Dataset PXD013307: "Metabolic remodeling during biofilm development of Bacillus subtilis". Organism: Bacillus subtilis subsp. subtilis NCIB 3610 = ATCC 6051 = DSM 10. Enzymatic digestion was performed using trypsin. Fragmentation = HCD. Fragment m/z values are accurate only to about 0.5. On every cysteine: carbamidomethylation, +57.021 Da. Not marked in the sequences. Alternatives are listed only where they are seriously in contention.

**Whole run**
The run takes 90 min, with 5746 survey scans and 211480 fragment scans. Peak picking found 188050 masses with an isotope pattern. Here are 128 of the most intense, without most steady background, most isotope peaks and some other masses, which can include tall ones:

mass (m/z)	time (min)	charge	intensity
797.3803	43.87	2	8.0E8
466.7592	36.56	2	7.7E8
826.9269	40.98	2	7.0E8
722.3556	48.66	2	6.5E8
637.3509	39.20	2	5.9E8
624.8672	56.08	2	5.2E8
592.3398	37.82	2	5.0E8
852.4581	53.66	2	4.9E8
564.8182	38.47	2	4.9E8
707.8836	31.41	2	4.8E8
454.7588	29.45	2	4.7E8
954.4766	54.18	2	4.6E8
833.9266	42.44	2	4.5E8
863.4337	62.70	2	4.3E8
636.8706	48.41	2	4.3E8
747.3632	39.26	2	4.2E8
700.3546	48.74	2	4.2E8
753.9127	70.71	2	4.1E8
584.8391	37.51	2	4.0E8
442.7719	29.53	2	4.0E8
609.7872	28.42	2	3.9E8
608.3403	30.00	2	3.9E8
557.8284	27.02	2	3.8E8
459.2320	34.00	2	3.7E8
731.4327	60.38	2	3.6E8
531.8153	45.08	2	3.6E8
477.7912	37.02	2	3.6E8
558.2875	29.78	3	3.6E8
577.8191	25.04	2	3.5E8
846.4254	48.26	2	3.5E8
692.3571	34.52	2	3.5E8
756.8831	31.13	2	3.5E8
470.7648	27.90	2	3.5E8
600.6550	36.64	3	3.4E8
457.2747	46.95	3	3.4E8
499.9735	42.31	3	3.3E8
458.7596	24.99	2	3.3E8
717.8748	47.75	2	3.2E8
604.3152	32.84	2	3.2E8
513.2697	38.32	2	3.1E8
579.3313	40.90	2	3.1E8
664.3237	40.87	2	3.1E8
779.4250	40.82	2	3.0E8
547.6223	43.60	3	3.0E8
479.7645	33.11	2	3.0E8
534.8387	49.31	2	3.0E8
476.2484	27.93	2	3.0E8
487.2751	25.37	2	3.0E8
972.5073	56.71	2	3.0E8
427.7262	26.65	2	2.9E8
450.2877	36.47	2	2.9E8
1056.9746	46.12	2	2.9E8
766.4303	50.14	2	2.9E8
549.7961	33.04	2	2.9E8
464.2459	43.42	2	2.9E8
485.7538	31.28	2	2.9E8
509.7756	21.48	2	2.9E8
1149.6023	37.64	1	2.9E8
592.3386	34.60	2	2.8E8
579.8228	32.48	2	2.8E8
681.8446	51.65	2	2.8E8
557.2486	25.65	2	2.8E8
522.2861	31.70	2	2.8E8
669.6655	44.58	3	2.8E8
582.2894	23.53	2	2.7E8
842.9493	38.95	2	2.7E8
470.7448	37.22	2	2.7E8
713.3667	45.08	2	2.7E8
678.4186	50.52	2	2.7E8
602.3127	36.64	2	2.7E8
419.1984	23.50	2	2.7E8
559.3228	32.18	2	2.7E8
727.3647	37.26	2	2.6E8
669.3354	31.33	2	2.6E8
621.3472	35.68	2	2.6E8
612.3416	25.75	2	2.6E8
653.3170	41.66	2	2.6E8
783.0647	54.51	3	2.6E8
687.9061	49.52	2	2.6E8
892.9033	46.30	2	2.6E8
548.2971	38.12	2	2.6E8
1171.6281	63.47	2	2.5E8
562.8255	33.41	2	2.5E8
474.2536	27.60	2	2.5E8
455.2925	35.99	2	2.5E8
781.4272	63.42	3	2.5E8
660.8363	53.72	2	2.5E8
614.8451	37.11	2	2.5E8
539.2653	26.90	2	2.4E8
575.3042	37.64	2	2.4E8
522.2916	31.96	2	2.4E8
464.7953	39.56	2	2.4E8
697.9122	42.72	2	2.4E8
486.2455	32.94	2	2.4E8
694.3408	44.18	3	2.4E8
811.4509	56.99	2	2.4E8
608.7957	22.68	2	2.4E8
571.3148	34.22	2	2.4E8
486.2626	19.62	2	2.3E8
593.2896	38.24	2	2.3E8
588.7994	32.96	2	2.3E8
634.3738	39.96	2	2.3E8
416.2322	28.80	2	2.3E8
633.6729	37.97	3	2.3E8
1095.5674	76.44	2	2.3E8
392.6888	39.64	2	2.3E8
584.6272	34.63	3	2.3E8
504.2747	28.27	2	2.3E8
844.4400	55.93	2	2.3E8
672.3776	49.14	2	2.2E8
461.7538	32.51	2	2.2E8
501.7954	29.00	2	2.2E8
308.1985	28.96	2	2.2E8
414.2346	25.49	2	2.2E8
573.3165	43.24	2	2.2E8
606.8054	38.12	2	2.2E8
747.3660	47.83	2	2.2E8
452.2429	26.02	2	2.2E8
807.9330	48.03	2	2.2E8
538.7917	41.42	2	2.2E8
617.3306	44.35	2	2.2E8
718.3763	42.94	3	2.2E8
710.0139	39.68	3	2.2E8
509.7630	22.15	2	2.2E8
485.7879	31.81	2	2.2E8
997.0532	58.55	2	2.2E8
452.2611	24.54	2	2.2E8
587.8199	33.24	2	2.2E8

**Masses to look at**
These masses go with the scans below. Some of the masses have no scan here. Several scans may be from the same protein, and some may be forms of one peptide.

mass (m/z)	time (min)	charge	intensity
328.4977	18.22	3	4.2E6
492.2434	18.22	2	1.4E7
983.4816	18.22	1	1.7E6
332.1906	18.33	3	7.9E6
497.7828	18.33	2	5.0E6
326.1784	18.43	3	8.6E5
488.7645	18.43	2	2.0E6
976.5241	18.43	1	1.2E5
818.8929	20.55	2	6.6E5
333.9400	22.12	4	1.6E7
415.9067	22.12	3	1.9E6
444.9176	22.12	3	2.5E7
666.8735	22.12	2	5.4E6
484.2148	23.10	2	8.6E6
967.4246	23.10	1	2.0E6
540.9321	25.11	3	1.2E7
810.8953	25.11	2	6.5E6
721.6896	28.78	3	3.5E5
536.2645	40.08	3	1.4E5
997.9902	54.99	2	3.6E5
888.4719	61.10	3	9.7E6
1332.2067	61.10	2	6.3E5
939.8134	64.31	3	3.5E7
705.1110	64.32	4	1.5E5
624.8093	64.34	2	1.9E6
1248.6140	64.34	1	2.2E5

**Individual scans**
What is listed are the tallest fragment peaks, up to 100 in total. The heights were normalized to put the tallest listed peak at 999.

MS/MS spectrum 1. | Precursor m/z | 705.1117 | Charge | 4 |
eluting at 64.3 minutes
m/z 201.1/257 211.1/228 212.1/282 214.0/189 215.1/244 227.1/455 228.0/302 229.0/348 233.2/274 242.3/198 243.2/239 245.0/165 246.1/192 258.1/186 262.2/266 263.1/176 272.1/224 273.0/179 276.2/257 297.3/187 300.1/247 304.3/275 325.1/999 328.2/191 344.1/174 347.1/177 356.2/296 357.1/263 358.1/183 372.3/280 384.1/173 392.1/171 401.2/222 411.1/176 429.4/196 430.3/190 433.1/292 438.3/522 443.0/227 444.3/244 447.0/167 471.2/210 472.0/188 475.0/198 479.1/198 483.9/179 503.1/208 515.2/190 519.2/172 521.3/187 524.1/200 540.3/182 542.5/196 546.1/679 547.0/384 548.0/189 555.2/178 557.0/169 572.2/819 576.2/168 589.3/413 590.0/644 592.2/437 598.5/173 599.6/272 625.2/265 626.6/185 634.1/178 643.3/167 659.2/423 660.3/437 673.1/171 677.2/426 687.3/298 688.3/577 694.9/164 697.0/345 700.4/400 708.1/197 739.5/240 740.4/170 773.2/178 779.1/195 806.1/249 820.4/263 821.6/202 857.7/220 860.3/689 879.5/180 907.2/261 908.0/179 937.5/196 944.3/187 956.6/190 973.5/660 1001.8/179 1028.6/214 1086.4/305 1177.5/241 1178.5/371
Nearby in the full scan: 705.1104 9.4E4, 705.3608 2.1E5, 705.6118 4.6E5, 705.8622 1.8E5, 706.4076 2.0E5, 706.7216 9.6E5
Annotation:
433.1 y3 +EER
546.1 y4 +I
659.2 y5 +I
1177.5 y9
589.3 y9 2+
660.3 y11 2+ +AA
1001.8 y17 2+
227.1 b2 +LL
356.2 b3 +E
1028.6 b10
328.2 a3
Putative peptide: LLEPTFGGVNLEDIAAPNCFIIEER
Match probability: 99%
Lower-ranked matches: none in contention
Source protein: Bifunctional malic/malolactic enzyme (ytsJ, O34962)

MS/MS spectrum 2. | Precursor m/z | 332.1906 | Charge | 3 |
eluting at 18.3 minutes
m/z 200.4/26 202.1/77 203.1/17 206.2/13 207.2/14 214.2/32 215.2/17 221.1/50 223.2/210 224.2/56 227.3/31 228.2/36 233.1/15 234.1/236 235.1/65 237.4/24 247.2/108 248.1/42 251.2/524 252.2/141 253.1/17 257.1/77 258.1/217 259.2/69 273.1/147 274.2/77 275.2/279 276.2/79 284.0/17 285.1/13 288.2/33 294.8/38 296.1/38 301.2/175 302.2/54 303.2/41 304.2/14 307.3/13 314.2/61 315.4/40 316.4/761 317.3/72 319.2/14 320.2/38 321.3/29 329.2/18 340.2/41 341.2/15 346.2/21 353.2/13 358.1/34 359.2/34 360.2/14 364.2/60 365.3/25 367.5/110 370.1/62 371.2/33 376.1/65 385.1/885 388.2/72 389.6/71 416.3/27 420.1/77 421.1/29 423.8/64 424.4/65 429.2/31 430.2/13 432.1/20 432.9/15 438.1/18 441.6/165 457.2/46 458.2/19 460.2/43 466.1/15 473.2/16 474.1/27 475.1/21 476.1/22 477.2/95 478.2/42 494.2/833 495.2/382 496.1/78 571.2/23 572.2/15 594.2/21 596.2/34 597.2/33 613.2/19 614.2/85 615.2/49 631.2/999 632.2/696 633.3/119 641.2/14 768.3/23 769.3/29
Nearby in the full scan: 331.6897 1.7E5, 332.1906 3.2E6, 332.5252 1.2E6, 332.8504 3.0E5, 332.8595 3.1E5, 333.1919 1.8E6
Annotation:
494.2 y4
631.2 y5 +H
316.4 y5 2+
768.3 y6 +H
385.1 y6 2+
441.6 y7 2+ +L
227.3 b2 +LL
364.2 b3 +H
251.2 b4 2+ +H
477.2 y4-NH3
614.2 y5-NH3
Putative peptide: LLHHYGVR
Match probability: 95%
Lower-ranked matches: none in contention
Source protein: Bifunctional malic/malolactic enzyme (ytsJ, O34962)

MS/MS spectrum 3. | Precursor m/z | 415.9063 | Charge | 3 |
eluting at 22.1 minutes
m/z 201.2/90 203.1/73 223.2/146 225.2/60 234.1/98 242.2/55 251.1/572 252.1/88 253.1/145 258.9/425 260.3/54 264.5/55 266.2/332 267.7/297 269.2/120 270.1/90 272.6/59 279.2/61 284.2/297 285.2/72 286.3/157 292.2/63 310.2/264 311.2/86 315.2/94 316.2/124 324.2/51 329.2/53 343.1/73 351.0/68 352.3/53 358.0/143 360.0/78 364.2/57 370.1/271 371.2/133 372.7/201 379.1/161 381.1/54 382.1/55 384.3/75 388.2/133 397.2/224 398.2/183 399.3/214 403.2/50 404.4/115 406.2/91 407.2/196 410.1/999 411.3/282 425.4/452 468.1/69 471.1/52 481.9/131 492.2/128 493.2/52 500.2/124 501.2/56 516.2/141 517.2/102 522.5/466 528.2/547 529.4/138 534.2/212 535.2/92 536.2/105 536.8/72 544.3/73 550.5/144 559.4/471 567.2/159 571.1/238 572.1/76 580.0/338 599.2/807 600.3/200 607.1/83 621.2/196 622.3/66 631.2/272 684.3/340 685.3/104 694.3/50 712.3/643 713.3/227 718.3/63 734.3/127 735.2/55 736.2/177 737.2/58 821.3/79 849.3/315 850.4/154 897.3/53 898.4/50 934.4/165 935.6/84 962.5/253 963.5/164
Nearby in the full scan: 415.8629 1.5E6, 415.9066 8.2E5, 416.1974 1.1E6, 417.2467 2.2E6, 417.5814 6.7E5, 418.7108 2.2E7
Annotation:
284.2 y2 +HK
397.2 y3 +L
534.2 y4 +H
267.7 y4 2+
324.2 y5 2+ +L
718.3 y6 +A
399.3 b3 +LRE
528.2 b4 +E
264.5 b4 2+
599.2 b5 +A
712.3 b6 +L
849.3 b7 +H
425.4 b7 2+
962.5 b8 +L
481.9 b8 2+
266.2 y2-H2O
516.2 y4-H2O
253.1 b2-NH3
381.1 b3-H2O
382.1 b3-NH3
242.2 a2
500.2 a4
410.1 prec-H2O 3+
529.4 b4 13C
535.2 y4 13C
600.3 b5 13C
713.3 b6 13C
850.4 b7 13C
963.5 b8 13C
Putative peptide: LREEALHLHK
Match probability: 99%
Lower-ranked matches: none in contention
Source protein: Bifunctional malic/malolactic enzyme (ytsJ, O34962)

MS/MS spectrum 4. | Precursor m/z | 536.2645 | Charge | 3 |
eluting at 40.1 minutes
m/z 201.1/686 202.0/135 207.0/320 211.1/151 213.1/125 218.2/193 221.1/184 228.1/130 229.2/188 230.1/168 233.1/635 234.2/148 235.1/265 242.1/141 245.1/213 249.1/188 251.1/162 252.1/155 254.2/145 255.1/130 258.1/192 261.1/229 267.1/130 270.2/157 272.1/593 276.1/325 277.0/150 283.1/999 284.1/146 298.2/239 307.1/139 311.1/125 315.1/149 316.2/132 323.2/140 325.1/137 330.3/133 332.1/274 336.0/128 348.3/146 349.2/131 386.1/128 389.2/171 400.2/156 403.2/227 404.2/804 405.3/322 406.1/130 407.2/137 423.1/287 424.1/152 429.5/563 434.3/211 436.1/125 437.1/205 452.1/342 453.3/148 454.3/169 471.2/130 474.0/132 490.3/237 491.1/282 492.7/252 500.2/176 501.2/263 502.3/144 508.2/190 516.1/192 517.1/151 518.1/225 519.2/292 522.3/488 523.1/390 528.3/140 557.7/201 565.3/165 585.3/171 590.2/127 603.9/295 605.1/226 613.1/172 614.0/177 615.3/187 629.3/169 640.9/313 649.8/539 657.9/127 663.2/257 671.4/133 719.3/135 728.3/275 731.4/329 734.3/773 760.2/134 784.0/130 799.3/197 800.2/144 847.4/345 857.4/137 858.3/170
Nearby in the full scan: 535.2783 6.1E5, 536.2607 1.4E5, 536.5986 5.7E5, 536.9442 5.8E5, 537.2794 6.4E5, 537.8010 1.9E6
Annotation:
307.1 y2 +CK
404.2 y3 +P
857.4 y8
429.5 y8 2+
229.2 b2 +DL
500.2 b5 +SLA
663.2 b6 +Y
847.4 b8 +SP
201.1 a2
Putative peptide: DLSLAYSPGVAEPCK
Match probability: 99%
Lower-ranked matches: none in contention
Source protein: Bifunctional malic/malolactic enzyme (ytsJ, O34962)

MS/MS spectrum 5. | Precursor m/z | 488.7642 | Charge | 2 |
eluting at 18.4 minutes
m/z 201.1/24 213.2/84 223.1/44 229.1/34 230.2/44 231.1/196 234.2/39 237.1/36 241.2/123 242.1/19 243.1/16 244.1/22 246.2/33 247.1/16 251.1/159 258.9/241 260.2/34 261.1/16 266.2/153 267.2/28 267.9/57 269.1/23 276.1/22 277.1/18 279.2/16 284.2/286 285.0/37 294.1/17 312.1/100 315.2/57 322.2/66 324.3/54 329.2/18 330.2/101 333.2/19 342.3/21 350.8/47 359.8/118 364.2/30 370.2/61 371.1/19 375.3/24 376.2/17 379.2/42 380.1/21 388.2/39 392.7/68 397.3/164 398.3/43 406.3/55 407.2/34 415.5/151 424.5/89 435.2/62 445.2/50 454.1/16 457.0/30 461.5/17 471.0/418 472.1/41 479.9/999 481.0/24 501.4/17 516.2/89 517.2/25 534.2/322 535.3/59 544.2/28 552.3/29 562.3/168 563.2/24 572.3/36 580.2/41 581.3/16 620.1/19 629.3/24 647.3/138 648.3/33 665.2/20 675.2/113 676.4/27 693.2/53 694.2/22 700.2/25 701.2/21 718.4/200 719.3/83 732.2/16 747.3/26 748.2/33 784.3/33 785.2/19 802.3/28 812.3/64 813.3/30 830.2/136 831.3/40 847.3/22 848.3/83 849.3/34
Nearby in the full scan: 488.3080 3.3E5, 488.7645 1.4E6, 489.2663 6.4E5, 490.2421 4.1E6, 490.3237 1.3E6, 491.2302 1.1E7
Relative to scan 3, this peptide measures about 269.18 Da lighter. The peaks in common include that scan's y2, y3, y4 and y6. Shifted by that mass: scan 3's b4 to 258.9 (b2 here), b5 to 330.2 (b3 here), b7 to 580.2 (b5 here), b8 to 693.2 (b6 here).
Annotation:
284.2 y2 +HK
397.3 y3 +L
534.2 y4 +H
647.3 y5 +L
718.4 y6 +A
359.8 y6 2+
424.5 y7 2+ +E
258.9 b2 +EE
330.2 b3 +A
580.2 b5 +LH
693.2 b6 +L
830.2 b7 +H
266.2 y2-H2O
379.2 y3-H2O
241.2 b2-H2O
312.1 b3-H2O
562.3 b5-H2O
675.2 b6-H2O
812.3 b7-H2O
231.1 a2
479.9 prec-H2O 2+
398.3 y3 13C
535.3 y4 13C
563.2 b5-H2O 13C
581.3 b5 13C
648.3 y5 13C
676.4 b6-H2O 13C
694.2 b6 13C
719.3 y6 13C
813.3 b7-H2O 13C
831.3 b7 13C
Putative peptide: EEALHLHK
Match probability: 99%
Lower-ranked matches: none in contention
Source protein: Bifunctional malic/malolactic enzyme (ytsJ, O34962)

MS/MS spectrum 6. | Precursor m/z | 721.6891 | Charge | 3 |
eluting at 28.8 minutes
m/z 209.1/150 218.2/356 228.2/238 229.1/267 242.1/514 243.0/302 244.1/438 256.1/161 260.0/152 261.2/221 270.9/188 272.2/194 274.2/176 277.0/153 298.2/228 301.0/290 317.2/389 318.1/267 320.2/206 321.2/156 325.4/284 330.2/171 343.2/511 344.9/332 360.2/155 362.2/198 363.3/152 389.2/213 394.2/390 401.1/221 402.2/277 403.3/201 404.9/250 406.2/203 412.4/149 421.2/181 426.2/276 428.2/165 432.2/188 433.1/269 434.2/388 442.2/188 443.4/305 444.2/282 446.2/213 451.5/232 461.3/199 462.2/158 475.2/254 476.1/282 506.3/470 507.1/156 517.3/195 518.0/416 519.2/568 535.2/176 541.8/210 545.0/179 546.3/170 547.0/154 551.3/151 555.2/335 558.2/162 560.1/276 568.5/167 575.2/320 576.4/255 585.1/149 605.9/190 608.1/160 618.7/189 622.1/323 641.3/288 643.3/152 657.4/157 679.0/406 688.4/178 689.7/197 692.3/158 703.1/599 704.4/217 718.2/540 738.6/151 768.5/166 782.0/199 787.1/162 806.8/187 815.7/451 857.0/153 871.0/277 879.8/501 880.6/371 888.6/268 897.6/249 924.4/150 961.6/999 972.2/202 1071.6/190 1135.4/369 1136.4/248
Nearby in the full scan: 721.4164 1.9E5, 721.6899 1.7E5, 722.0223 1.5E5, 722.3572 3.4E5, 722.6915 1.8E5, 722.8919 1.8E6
Annotation:
218.2 y2 +AK
317.2 y3 +V
446.2 y4 +E
688.4 y6 +KN
344.9 y6 2+
787.1 y14 2+
815.7 y15 2+ +G
879.8 y16 2+ +E
961.6 y17 2+ +Y
242.1 b3 +GAI
738.6 b14 2+
Putative peptide: GAIYEGRPN[+0.9840]GMNDVKNEVAK
Match probability: 55%
Lower-ranked matches: GAIYEGRPNGMN[+0.9840]DVKNEVAK (30%); GAIYEGR[+0.9840]PNGMNDVKNEVAK (5%)
Source protein: Bifunctional malic/malolactic enzyme (ytsJ, O34962)

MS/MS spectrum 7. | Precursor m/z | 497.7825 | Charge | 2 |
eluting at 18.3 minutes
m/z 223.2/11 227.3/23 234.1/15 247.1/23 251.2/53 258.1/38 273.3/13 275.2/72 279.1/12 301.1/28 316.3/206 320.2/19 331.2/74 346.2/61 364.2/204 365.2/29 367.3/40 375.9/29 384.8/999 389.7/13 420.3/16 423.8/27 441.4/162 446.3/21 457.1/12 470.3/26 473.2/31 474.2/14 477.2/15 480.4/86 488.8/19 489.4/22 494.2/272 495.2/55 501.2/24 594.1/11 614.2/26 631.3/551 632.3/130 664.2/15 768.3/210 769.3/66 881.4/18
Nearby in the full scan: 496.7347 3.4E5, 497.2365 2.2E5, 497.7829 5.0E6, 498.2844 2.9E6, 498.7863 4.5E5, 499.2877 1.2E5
Same neutral mass as scan 2, in a different charge state and at about the same time. Shared peaks include scan 2's b2, b3, y4, y5, y5 2+, y6, y6 2+ and y7 2+.
Annotation:
331.2 y3 +GVR
494.2 y4 +Y
631.3 y5 +H
316.3 y5 2+
768.3 y6 +H
384.8 y6 2+
441.4 y7 2+ +L
227.3 b2 +LL
364.2 b3 +H
501.2 b4 +H
614.2 y5-NH3
346.2 b3-H2O
473.2 a4
365.2 b3 13C
495.2 y4 13C
632.3 y5 13C
769.3 y6 13C
Putative peptide: LLHHYGVR
Match probability: 99%
Lower-ranked matches: none in contention
Source protein: Bifunctional malic/malolactic enzyme (ytsJ, O34962)

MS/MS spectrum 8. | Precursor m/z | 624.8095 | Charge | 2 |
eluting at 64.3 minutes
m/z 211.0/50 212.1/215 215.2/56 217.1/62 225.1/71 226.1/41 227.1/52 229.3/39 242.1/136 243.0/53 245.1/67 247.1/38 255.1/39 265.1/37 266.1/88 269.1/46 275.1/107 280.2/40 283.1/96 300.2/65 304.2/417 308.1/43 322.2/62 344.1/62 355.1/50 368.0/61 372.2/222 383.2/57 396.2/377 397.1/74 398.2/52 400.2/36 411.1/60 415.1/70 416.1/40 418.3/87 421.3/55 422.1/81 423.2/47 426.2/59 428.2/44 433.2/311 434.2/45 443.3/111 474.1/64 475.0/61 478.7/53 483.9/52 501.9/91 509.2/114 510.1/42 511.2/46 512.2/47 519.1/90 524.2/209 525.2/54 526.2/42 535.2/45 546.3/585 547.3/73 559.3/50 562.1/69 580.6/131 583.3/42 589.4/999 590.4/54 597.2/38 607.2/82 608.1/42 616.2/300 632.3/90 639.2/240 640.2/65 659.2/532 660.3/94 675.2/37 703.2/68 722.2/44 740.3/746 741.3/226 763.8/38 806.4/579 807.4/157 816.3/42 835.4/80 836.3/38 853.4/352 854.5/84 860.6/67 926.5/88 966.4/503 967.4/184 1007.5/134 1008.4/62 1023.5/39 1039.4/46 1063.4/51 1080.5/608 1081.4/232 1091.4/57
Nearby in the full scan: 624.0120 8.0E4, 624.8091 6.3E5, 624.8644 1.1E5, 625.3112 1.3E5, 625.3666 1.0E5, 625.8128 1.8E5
Against scan 1, the neutral mass is about 1568.81 Da lighter. The two peak together, so the shorter may have broken off the longer in the ion source. Recurring here: scan 1's y3, y4, y5 and y9 2+.
Annotation:
304.2 y2 +ER
433.2 y3 +E
546.3 y4 +I
659.2 y5 +I
806.4 y6 +F
966.4 y7 +C
1080.5 y8 +N
589.4 y9 2+ +P
283.1 b3 +APN
443.3 b4 +C
816.3 b7 +FII
265.1 b3-H2O
266.1 b3-NH3
255.1 a3
616.2 prec-H2O 2+
434.2 y3 13C
547.3 y4 13C
660.3 y5 13C
807.4 y6 13C
967.4 y7 13C
1081.4 y8 13C
Putative peptide: APNCFIIEER
Match probability: 99%
Lower-ranked matches: none in contention
Source protein: Bifunctional malic/malolactic enzyme (ytsJ, O34962)

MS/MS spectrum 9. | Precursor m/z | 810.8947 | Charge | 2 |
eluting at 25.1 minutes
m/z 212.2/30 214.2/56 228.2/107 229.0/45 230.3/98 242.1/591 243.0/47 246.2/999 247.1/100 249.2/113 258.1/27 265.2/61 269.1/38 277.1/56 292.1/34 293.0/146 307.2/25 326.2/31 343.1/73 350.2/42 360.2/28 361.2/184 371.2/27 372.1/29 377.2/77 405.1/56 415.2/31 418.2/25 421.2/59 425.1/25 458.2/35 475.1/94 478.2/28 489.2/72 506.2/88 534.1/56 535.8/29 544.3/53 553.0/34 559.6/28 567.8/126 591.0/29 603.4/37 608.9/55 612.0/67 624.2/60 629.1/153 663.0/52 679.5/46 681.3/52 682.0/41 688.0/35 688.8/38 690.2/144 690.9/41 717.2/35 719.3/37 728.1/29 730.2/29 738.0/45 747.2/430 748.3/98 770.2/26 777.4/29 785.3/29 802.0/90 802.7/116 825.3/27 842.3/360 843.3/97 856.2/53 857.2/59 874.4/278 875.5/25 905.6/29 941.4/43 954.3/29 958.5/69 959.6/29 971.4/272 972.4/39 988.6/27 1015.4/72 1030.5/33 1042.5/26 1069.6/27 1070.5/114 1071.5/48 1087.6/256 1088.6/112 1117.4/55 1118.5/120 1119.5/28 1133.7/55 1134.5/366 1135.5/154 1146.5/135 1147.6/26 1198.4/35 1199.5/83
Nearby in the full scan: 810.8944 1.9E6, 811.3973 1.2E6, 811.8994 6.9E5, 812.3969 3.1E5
Annotation:
246.2 y2 +VK
361.2 y3 +D
475.1 y4 +N
777.4 y7 +NGM
874.4 y8 +P
1030.5 y9 +R
1087.6 y10 +G
690.2 y12 2+ +YE
747.2 y13 2+ +I
242.1 b3 +GAI
405.1 b4 +Y
958.5 b9
1015.4 b10 +G
1146.5 b11 +M
228.2 y2-H2O
458.2 y4-NH3
1069.6 y10-H2O
1070.5 y10-NH3
1199.5 y11-NH3
941.4 b9-NH3
214.2 a3
377.2 a4
506.2 a5
1118.5 a11
802.0 prec-H2O 2+
875.5 y8 13C
959.6 b9 13C
1071.5 y10-NH3 13C
1088.6 y10 13C
1147.6 b11 13C
Putative peptide: GAIYEGRPNGMNDVK
Match probability: 99%
Lower-ranked matches: none in contention
Source protein: Bifunctional malic/malolactic enzyme (ytsJ, O34962)

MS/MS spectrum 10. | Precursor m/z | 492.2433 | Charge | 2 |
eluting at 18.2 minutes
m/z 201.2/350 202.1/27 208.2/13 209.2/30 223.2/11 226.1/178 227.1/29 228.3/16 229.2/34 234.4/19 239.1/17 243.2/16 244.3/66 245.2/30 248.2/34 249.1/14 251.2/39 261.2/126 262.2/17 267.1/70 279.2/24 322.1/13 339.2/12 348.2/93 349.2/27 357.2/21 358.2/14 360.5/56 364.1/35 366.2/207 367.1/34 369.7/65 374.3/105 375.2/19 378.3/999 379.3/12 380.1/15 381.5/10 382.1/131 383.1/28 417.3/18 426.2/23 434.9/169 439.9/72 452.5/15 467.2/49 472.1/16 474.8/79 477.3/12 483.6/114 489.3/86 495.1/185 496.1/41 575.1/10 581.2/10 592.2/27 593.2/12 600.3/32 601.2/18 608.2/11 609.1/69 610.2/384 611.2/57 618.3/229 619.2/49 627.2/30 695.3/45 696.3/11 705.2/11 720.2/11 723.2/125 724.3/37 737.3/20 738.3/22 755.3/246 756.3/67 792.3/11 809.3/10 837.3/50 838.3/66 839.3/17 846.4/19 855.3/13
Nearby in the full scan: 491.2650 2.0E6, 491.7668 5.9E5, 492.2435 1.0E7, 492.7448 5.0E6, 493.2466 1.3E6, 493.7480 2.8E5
Annotation:
261.2 y2 +NK
374.3 y3 +I
489.3 y4 +D
618.3 y5 +E
755.3 y6 +H
378.3 y6 2+
434.9 y7 2+ +I
229.2 b2 +DI
366.2 b3 +H
495.1 b4 +E
610.2 b5 +D
723.2 b6 +I
837.3 b7 +N
357.2 y3-NH3
600.3 y5-H2O
738.3 y6-NH3
348.2 b3-H2O
592.2 b5-H2O
201.2 a2
367.1 b3 13C
375.2 y3 13C
496.1 b4 13C
593.2 b5-H2O 13C
611.2 b5 13C
619.2 y5 13C
724.3 b6 13C
756.3 y6 13C
Putative peptide: DIHEDINK
Match probability: 99%
Lower-ranked matches: none in contention
Source protein: Bifunctional malic/malolactic enzyme (ytsJ, O34962)

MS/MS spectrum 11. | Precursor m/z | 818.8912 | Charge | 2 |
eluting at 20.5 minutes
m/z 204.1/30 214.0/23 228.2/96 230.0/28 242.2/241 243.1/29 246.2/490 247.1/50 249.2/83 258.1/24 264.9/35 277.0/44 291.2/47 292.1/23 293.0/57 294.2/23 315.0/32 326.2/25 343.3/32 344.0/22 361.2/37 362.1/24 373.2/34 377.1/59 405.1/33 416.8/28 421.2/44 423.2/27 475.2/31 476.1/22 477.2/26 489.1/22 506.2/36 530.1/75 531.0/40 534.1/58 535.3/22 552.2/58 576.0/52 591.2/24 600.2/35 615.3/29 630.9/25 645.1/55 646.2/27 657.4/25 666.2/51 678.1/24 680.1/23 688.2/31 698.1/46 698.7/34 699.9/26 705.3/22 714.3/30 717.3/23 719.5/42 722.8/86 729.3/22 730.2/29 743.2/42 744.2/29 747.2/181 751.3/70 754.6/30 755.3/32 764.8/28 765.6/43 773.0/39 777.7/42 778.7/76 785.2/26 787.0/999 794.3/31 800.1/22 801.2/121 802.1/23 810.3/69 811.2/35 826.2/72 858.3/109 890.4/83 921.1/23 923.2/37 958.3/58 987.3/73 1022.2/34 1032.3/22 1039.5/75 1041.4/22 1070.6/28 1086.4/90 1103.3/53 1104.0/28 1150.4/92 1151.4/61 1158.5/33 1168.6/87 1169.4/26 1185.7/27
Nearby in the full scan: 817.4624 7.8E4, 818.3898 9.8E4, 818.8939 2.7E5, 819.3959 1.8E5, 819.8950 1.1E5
Relative to scan 9, this peptide measures about 15.99 Da heavier. The peaks in common include that scan's b3, b4, b9, y2, y3 and y4. Moved by the same mass: that scan's y8 to 890.4.
Annotation:
246.2 y2 +VK
361.2 y3 +D
475.2 y4 +N
890.4 y8
242.2 b3 +GAI
405.1 b4 +Y
534.1 b5 +E
591.2 b6 +G
747.2 b7 +R
958.3 b9 +PN
228.2 y2-H2O
1086.4 y10-NH3
729.3 b7-H2O
377.1 a4
506.2 a5
535.3 b5 13C
Putative peptide: GAIYEGRPNGM[+15.9949]NDVK
Match probability: 99%
Lower-ranked matches: none in contention
Source protein: Bifunctional malic/malolactic enzyme (ytsJ, O34962)

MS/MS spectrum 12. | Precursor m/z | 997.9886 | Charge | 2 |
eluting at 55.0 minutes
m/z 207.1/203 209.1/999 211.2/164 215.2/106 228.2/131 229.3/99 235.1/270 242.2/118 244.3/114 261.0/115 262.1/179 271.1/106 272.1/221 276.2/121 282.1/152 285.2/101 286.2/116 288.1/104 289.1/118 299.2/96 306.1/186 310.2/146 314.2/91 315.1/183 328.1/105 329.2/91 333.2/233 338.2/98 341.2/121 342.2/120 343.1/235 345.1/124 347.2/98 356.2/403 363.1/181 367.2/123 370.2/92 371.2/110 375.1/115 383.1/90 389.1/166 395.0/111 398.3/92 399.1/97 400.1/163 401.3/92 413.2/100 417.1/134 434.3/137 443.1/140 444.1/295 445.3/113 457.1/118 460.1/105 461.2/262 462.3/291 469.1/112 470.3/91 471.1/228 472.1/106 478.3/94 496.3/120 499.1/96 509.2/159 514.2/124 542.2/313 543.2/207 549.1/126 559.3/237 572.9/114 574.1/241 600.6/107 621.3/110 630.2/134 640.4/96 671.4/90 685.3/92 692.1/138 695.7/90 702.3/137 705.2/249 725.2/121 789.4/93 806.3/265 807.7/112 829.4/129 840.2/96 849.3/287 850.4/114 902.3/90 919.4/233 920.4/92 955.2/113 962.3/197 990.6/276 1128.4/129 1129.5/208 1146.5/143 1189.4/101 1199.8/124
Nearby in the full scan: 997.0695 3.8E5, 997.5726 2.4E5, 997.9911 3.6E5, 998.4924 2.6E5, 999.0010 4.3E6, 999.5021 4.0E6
Annotation:
262.1 y2 +DK
806.3 y7
919.4 y8 +L
235.1 b2 +SF
306.1 b3 +A
363.1 b4 +G
462.3 b5 +V
288.1 b3-H2O
345.1 b4-H2O
444.1 b5-H2O
559.3 b6-H2O
630.2 b7-H2O
207.1 a2
434.3 a5
445.3 b5-H2O 13C
920.4 y8 13C
Putative peptide: SFAGVDAFPIALNTN[+0.9840]DVDK
Match probability: 90%
Lower-ranked matches: none in contention
Source protein: Bifunctional malic/malolactic enzyme (ytsJ, O34962)

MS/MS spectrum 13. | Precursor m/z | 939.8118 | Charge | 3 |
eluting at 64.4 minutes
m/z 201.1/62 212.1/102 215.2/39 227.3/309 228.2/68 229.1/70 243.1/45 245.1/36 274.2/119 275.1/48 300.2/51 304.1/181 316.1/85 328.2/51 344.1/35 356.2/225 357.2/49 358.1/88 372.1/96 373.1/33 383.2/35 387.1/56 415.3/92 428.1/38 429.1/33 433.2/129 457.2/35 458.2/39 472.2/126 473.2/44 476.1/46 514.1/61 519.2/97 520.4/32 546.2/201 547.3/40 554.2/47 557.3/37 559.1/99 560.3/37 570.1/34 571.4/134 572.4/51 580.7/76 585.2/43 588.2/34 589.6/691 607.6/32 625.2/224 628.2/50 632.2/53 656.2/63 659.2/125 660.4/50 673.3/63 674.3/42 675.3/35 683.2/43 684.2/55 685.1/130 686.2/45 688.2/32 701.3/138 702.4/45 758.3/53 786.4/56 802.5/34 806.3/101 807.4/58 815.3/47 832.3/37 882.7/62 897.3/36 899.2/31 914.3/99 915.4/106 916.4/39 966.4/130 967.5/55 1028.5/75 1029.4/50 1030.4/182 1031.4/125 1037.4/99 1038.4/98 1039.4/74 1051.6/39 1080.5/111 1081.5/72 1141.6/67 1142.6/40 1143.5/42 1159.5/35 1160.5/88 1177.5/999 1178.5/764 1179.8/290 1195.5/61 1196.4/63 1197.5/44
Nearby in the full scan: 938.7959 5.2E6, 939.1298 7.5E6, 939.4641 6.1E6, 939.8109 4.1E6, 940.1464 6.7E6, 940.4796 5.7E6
The same neutral mass as scan 1, at another charge and at about the same time. Recurring here: that scan's b3, b10, y3, y4, y5, y9 and y9 2+.
Annotation:
304.1 y2 +ER
433.2 y3 +E
546.2 y4 +I
659.2 y5 +I
806.3 y6 +F
966.4 y7 +C
1080.5 y8 +N
1177.5 y9 +P
589.6 y9 2+
1030.4 y18 2+
356.2 b3 +LLE
554.2 b5 +PT
701.3 b6 +F
758.3 b7 +G
914.3 b9 +GV
1028.5 b10 +N
1141.6 b11 +L
571.4 b11 2+
1159.5 y9-H2O
1160.5 y9-NH3
328.2 a3
227.3 b2 or b4 2+
357.2 b3 13C
547.3 y4 13C
702.4 b6 13C
807.4 y6 13C
967.5 y7 13C
1029.4 b10 13C
1081.5 y8 13C
1142.6 b11 13C
1178.5 y9 13C
Putative peptide: LLEPTFGGVNLEDIAAPNCFIIEER
Match probability: 99%
Lower-ranked matches: none in contention
Source protein: Bifunctional malic/malolactic enzyme (ytsJ, O34962)

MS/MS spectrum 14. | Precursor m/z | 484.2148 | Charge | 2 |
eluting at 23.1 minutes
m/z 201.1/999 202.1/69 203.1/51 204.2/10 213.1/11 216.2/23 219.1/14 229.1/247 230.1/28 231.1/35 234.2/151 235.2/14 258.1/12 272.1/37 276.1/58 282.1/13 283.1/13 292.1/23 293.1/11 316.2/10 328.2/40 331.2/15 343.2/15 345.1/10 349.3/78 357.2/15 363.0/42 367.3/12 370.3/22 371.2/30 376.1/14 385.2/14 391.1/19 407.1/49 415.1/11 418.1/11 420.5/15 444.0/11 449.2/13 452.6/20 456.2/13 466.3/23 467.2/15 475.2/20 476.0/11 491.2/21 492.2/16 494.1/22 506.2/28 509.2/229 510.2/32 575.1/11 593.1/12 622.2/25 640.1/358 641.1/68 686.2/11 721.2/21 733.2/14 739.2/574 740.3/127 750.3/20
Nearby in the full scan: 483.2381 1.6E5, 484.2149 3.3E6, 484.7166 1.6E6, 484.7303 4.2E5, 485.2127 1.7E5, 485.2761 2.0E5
Annotation:
234.2 y2 +SK
349.3 y3 +D
509.2 y4 +C
640.1 y5 +M
739.2 y6 +V
370.3 y6 2+
229.1 b2 +DI
328.2 b3 +V
216.2 y2-H2O
491.2 y4-H2O
622.2 y5-H2O
721.2 y6-H2O
201.1 a2
510.2 y4 13C
641.1 y5 13C
740.3 y6 13C
Putative peptide: DIVMCDSK
Match probability: 99%
Lower-ranked matches: none in contention
Source protein: Bifunctional malic/malolactic enzyme (ytsJ, O34962)

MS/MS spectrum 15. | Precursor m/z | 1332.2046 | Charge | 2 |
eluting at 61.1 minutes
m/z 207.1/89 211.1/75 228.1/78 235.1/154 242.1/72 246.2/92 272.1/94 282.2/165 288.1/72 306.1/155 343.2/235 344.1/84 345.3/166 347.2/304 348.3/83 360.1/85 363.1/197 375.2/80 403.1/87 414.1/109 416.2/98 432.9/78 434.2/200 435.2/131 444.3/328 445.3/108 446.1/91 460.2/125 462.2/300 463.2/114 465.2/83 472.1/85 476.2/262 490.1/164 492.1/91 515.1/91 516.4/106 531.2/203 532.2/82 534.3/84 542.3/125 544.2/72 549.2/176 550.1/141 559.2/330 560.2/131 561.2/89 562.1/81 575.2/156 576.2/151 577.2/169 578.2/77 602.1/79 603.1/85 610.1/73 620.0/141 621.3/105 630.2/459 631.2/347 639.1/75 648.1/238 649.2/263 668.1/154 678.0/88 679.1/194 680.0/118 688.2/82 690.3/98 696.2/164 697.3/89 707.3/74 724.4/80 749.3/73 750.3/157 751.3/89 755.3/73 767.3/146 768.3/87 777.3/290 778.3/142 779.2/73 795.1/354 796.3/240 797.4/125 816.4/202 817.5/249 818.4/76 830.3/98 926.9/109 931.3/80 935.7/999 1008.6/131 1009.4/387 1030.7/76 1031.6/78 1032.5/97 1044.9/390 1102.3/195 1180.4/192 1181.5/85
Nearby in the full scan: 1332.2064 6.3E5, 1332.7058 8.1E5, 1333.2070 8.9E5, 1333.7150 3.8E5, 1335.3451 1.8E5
Compared with scan 12, the neutral mass is about 668.43 Da heavier. Shared peaks include that scan's b2, b3, b4 and b5.
Annotation:
246.2 y2 +VK
347.2 y3 +T
476.2 y4 +E
575.2 y5 +V
688.2 y6 +I
816.4 y7 +K
1030.7 y9 +VD
1008.6 y18 2+
235.1 b2 +SF
306.1 b3 +A
363.1 b4 +G
462.2 b5 +V
577.2 b6 +D
648.1 b7 +A
1044.9 b20 2+
228.1 y2-H2O
288.1 b3-H2O
444.3 b5-H2O
559.2 b6-H2O
630.2 b7-H2O
777.3 b8-H2O
207.1 a2
434.2 a5
549.2 a6
767.3 a8
445.3 b5-H2O 13C
463.2 b5 13C
560.2 b6-H2O 13C
578.2 b6 13C
778.3 b8-H2O 13C
Putative peptide: SFAGVDAFPIALNTNDVDKIVETVK
Match probability: 99%
Lower-ranked matches: none in contention
Source protein: Bifunctional malic/malolactic enzyme (ytsJ, O34962)

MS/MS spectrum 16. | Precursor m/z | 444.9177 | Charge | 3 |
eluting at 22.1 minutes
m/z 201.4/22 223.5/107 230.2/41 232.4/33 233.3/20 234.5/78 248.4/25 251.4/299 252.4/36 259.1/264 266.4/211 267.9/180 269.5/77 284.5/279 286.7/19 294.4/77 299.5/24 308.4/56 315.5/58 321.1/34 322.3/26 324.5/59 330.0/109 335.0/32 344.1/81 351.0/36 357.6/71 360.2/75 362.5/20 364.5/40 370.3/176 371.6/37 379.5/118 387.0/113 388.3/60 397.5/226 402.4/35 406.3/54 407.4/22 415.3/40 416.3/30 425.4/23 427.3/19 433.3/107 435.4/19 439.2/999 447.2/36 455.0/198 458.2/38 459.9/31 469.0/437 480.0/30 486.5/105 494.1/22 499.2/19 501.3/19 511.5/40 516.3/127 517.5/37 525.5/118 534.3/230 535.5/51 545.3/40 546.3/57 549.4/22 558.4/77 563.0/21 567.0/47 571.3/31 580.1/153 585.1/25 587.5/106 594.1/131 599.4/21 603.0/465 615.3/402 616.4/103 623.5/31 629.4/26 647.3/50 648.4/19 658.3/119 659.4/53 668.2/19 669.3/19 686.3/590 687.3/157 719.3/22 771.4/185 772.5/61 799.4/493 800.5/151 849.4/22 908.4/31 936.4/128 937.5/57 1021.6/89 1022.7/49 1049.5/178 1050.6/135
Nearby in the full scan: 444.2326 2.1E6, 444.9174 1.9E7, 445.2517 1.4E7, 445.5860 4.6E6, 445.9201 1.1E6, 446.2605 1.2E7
Relative to scan 3, this peptide measures about 87.03 Da heavier. The two peak together, so the shorter may have broken off the longer in the ion source. The peaks in common include that scan's y3, y4 and y4 2+. Shifted by that mass, divided by the ion's charge: scan 3's b4 to 615.3 (b5 here), b5 to 686.3 (b6 here), b6 to 799.4 (b7 here), b7 to 936.4 (b8 here), b7 2+ to 469.0 (b8 2+ here).
Annotation:
397.5 y3 +LHK
534.3 y4 +H
267.9 y4 2+
647.3 y5 +L
615.3 b5
686.3 b6 +A
344.1 b6 2+
799.4 b7 +L
936.4 b8 +H
469.0 b8 2+
1049.5 b9 +L
525.5 b9 2+
594.1 b10 2+ +H
516.3 y4-H2O or b9-H2O 2+
439.2 prec-H2O 3+
535.5 y4 13C
616.4 b5 13C
648.4 y5 13C
687.3 b6 13C
800.5 b7 13C
937.5 b8 13C
1050.6 b9 13C
Putative peptide: SLREEALHLHK
Match probability: 99%
Lower-ranked matches: none in contention
Source protein: Bifunctional malic/malolactic enzyme (ytsJ, O34962)

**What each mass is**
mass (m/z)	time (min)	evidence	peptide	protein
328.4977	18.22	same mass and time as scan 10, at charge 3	DIHEDINK	ytsJ
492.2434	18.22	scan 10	DIHEDINK	ytsJ
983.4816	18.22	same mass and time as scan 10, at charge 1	DIHEDINK	ytsJ
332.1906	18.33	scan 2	LLHHYGVR	ytsJ
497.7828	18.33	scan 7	LLHHYGVR	ytsJ
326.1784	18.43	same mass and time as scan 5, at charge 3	EEALHLHK	ytsJ
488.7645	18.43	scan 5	EEALHLHK	ytsJ
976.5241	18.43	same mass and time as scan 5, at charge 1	EEALHLHK	ytsJ
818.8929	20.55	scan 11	GAIYEGRPNGM[+15.9949]NDVK	ytsJ
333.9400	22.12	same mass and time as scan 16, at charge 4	SLREEALHLHK	ytsJ
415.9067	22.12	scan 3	LREEALHLHK	ytsJ
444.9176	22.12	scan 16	SLREEALHLHK	ytsJ
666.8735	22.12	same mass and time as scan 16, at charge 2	SLREEALHLHK	ytsJ
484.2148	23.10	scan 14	DIVMCDSK	ytsJ
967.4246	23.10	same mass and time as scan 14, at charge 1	DIVMCDSK	ytsJ
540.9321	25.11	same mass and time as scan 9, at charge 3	GAIYEGRPNGMNDVK	ytsJ
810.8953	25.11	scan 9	GAIYEGRPNGMNDVK	ytsJ
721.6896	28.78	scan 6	GAIYEGRPN[+0.9840]GMNDVKNEVAK (site uncertain)	ytsJ
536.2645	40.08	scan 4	DLSLAYSPGVAEPCK	ytsJ
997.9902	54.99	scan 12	SFAGVDAFPIALNTN[+0.9840]DVDK	ytsJ
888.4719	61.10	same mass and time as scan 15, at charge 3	SFAGVDAFPIALNTNDVDKIVETVK	ytsJ
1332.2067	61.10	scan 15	SFAGVDAFPIALNTNDVDKIVETVK	ytsJ
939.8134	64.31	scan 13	LLEPTFGGVNLEDIAAPNCFIIEER	ytsJ
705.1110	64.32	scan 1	LLEPTFGGVNLEDIAAPNCFIIEER	ytsJ
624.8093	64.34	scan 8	APNCFIIEER	ytsJ
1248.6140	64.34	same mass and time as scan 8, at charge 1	APNCFIIEER	ytsJ

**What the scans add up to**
- Scans 1, 2, 3, 4, 5, 6, 7, 8, 9, 10, 11, 12, 13, 14, 15 and 16: 13 peptides of Bifunctional malic/malolactic enzyme (ytsJ, O34962). These scans cover residues 2-12, 31-53, 97-146 and 202-237 of its 410 residues.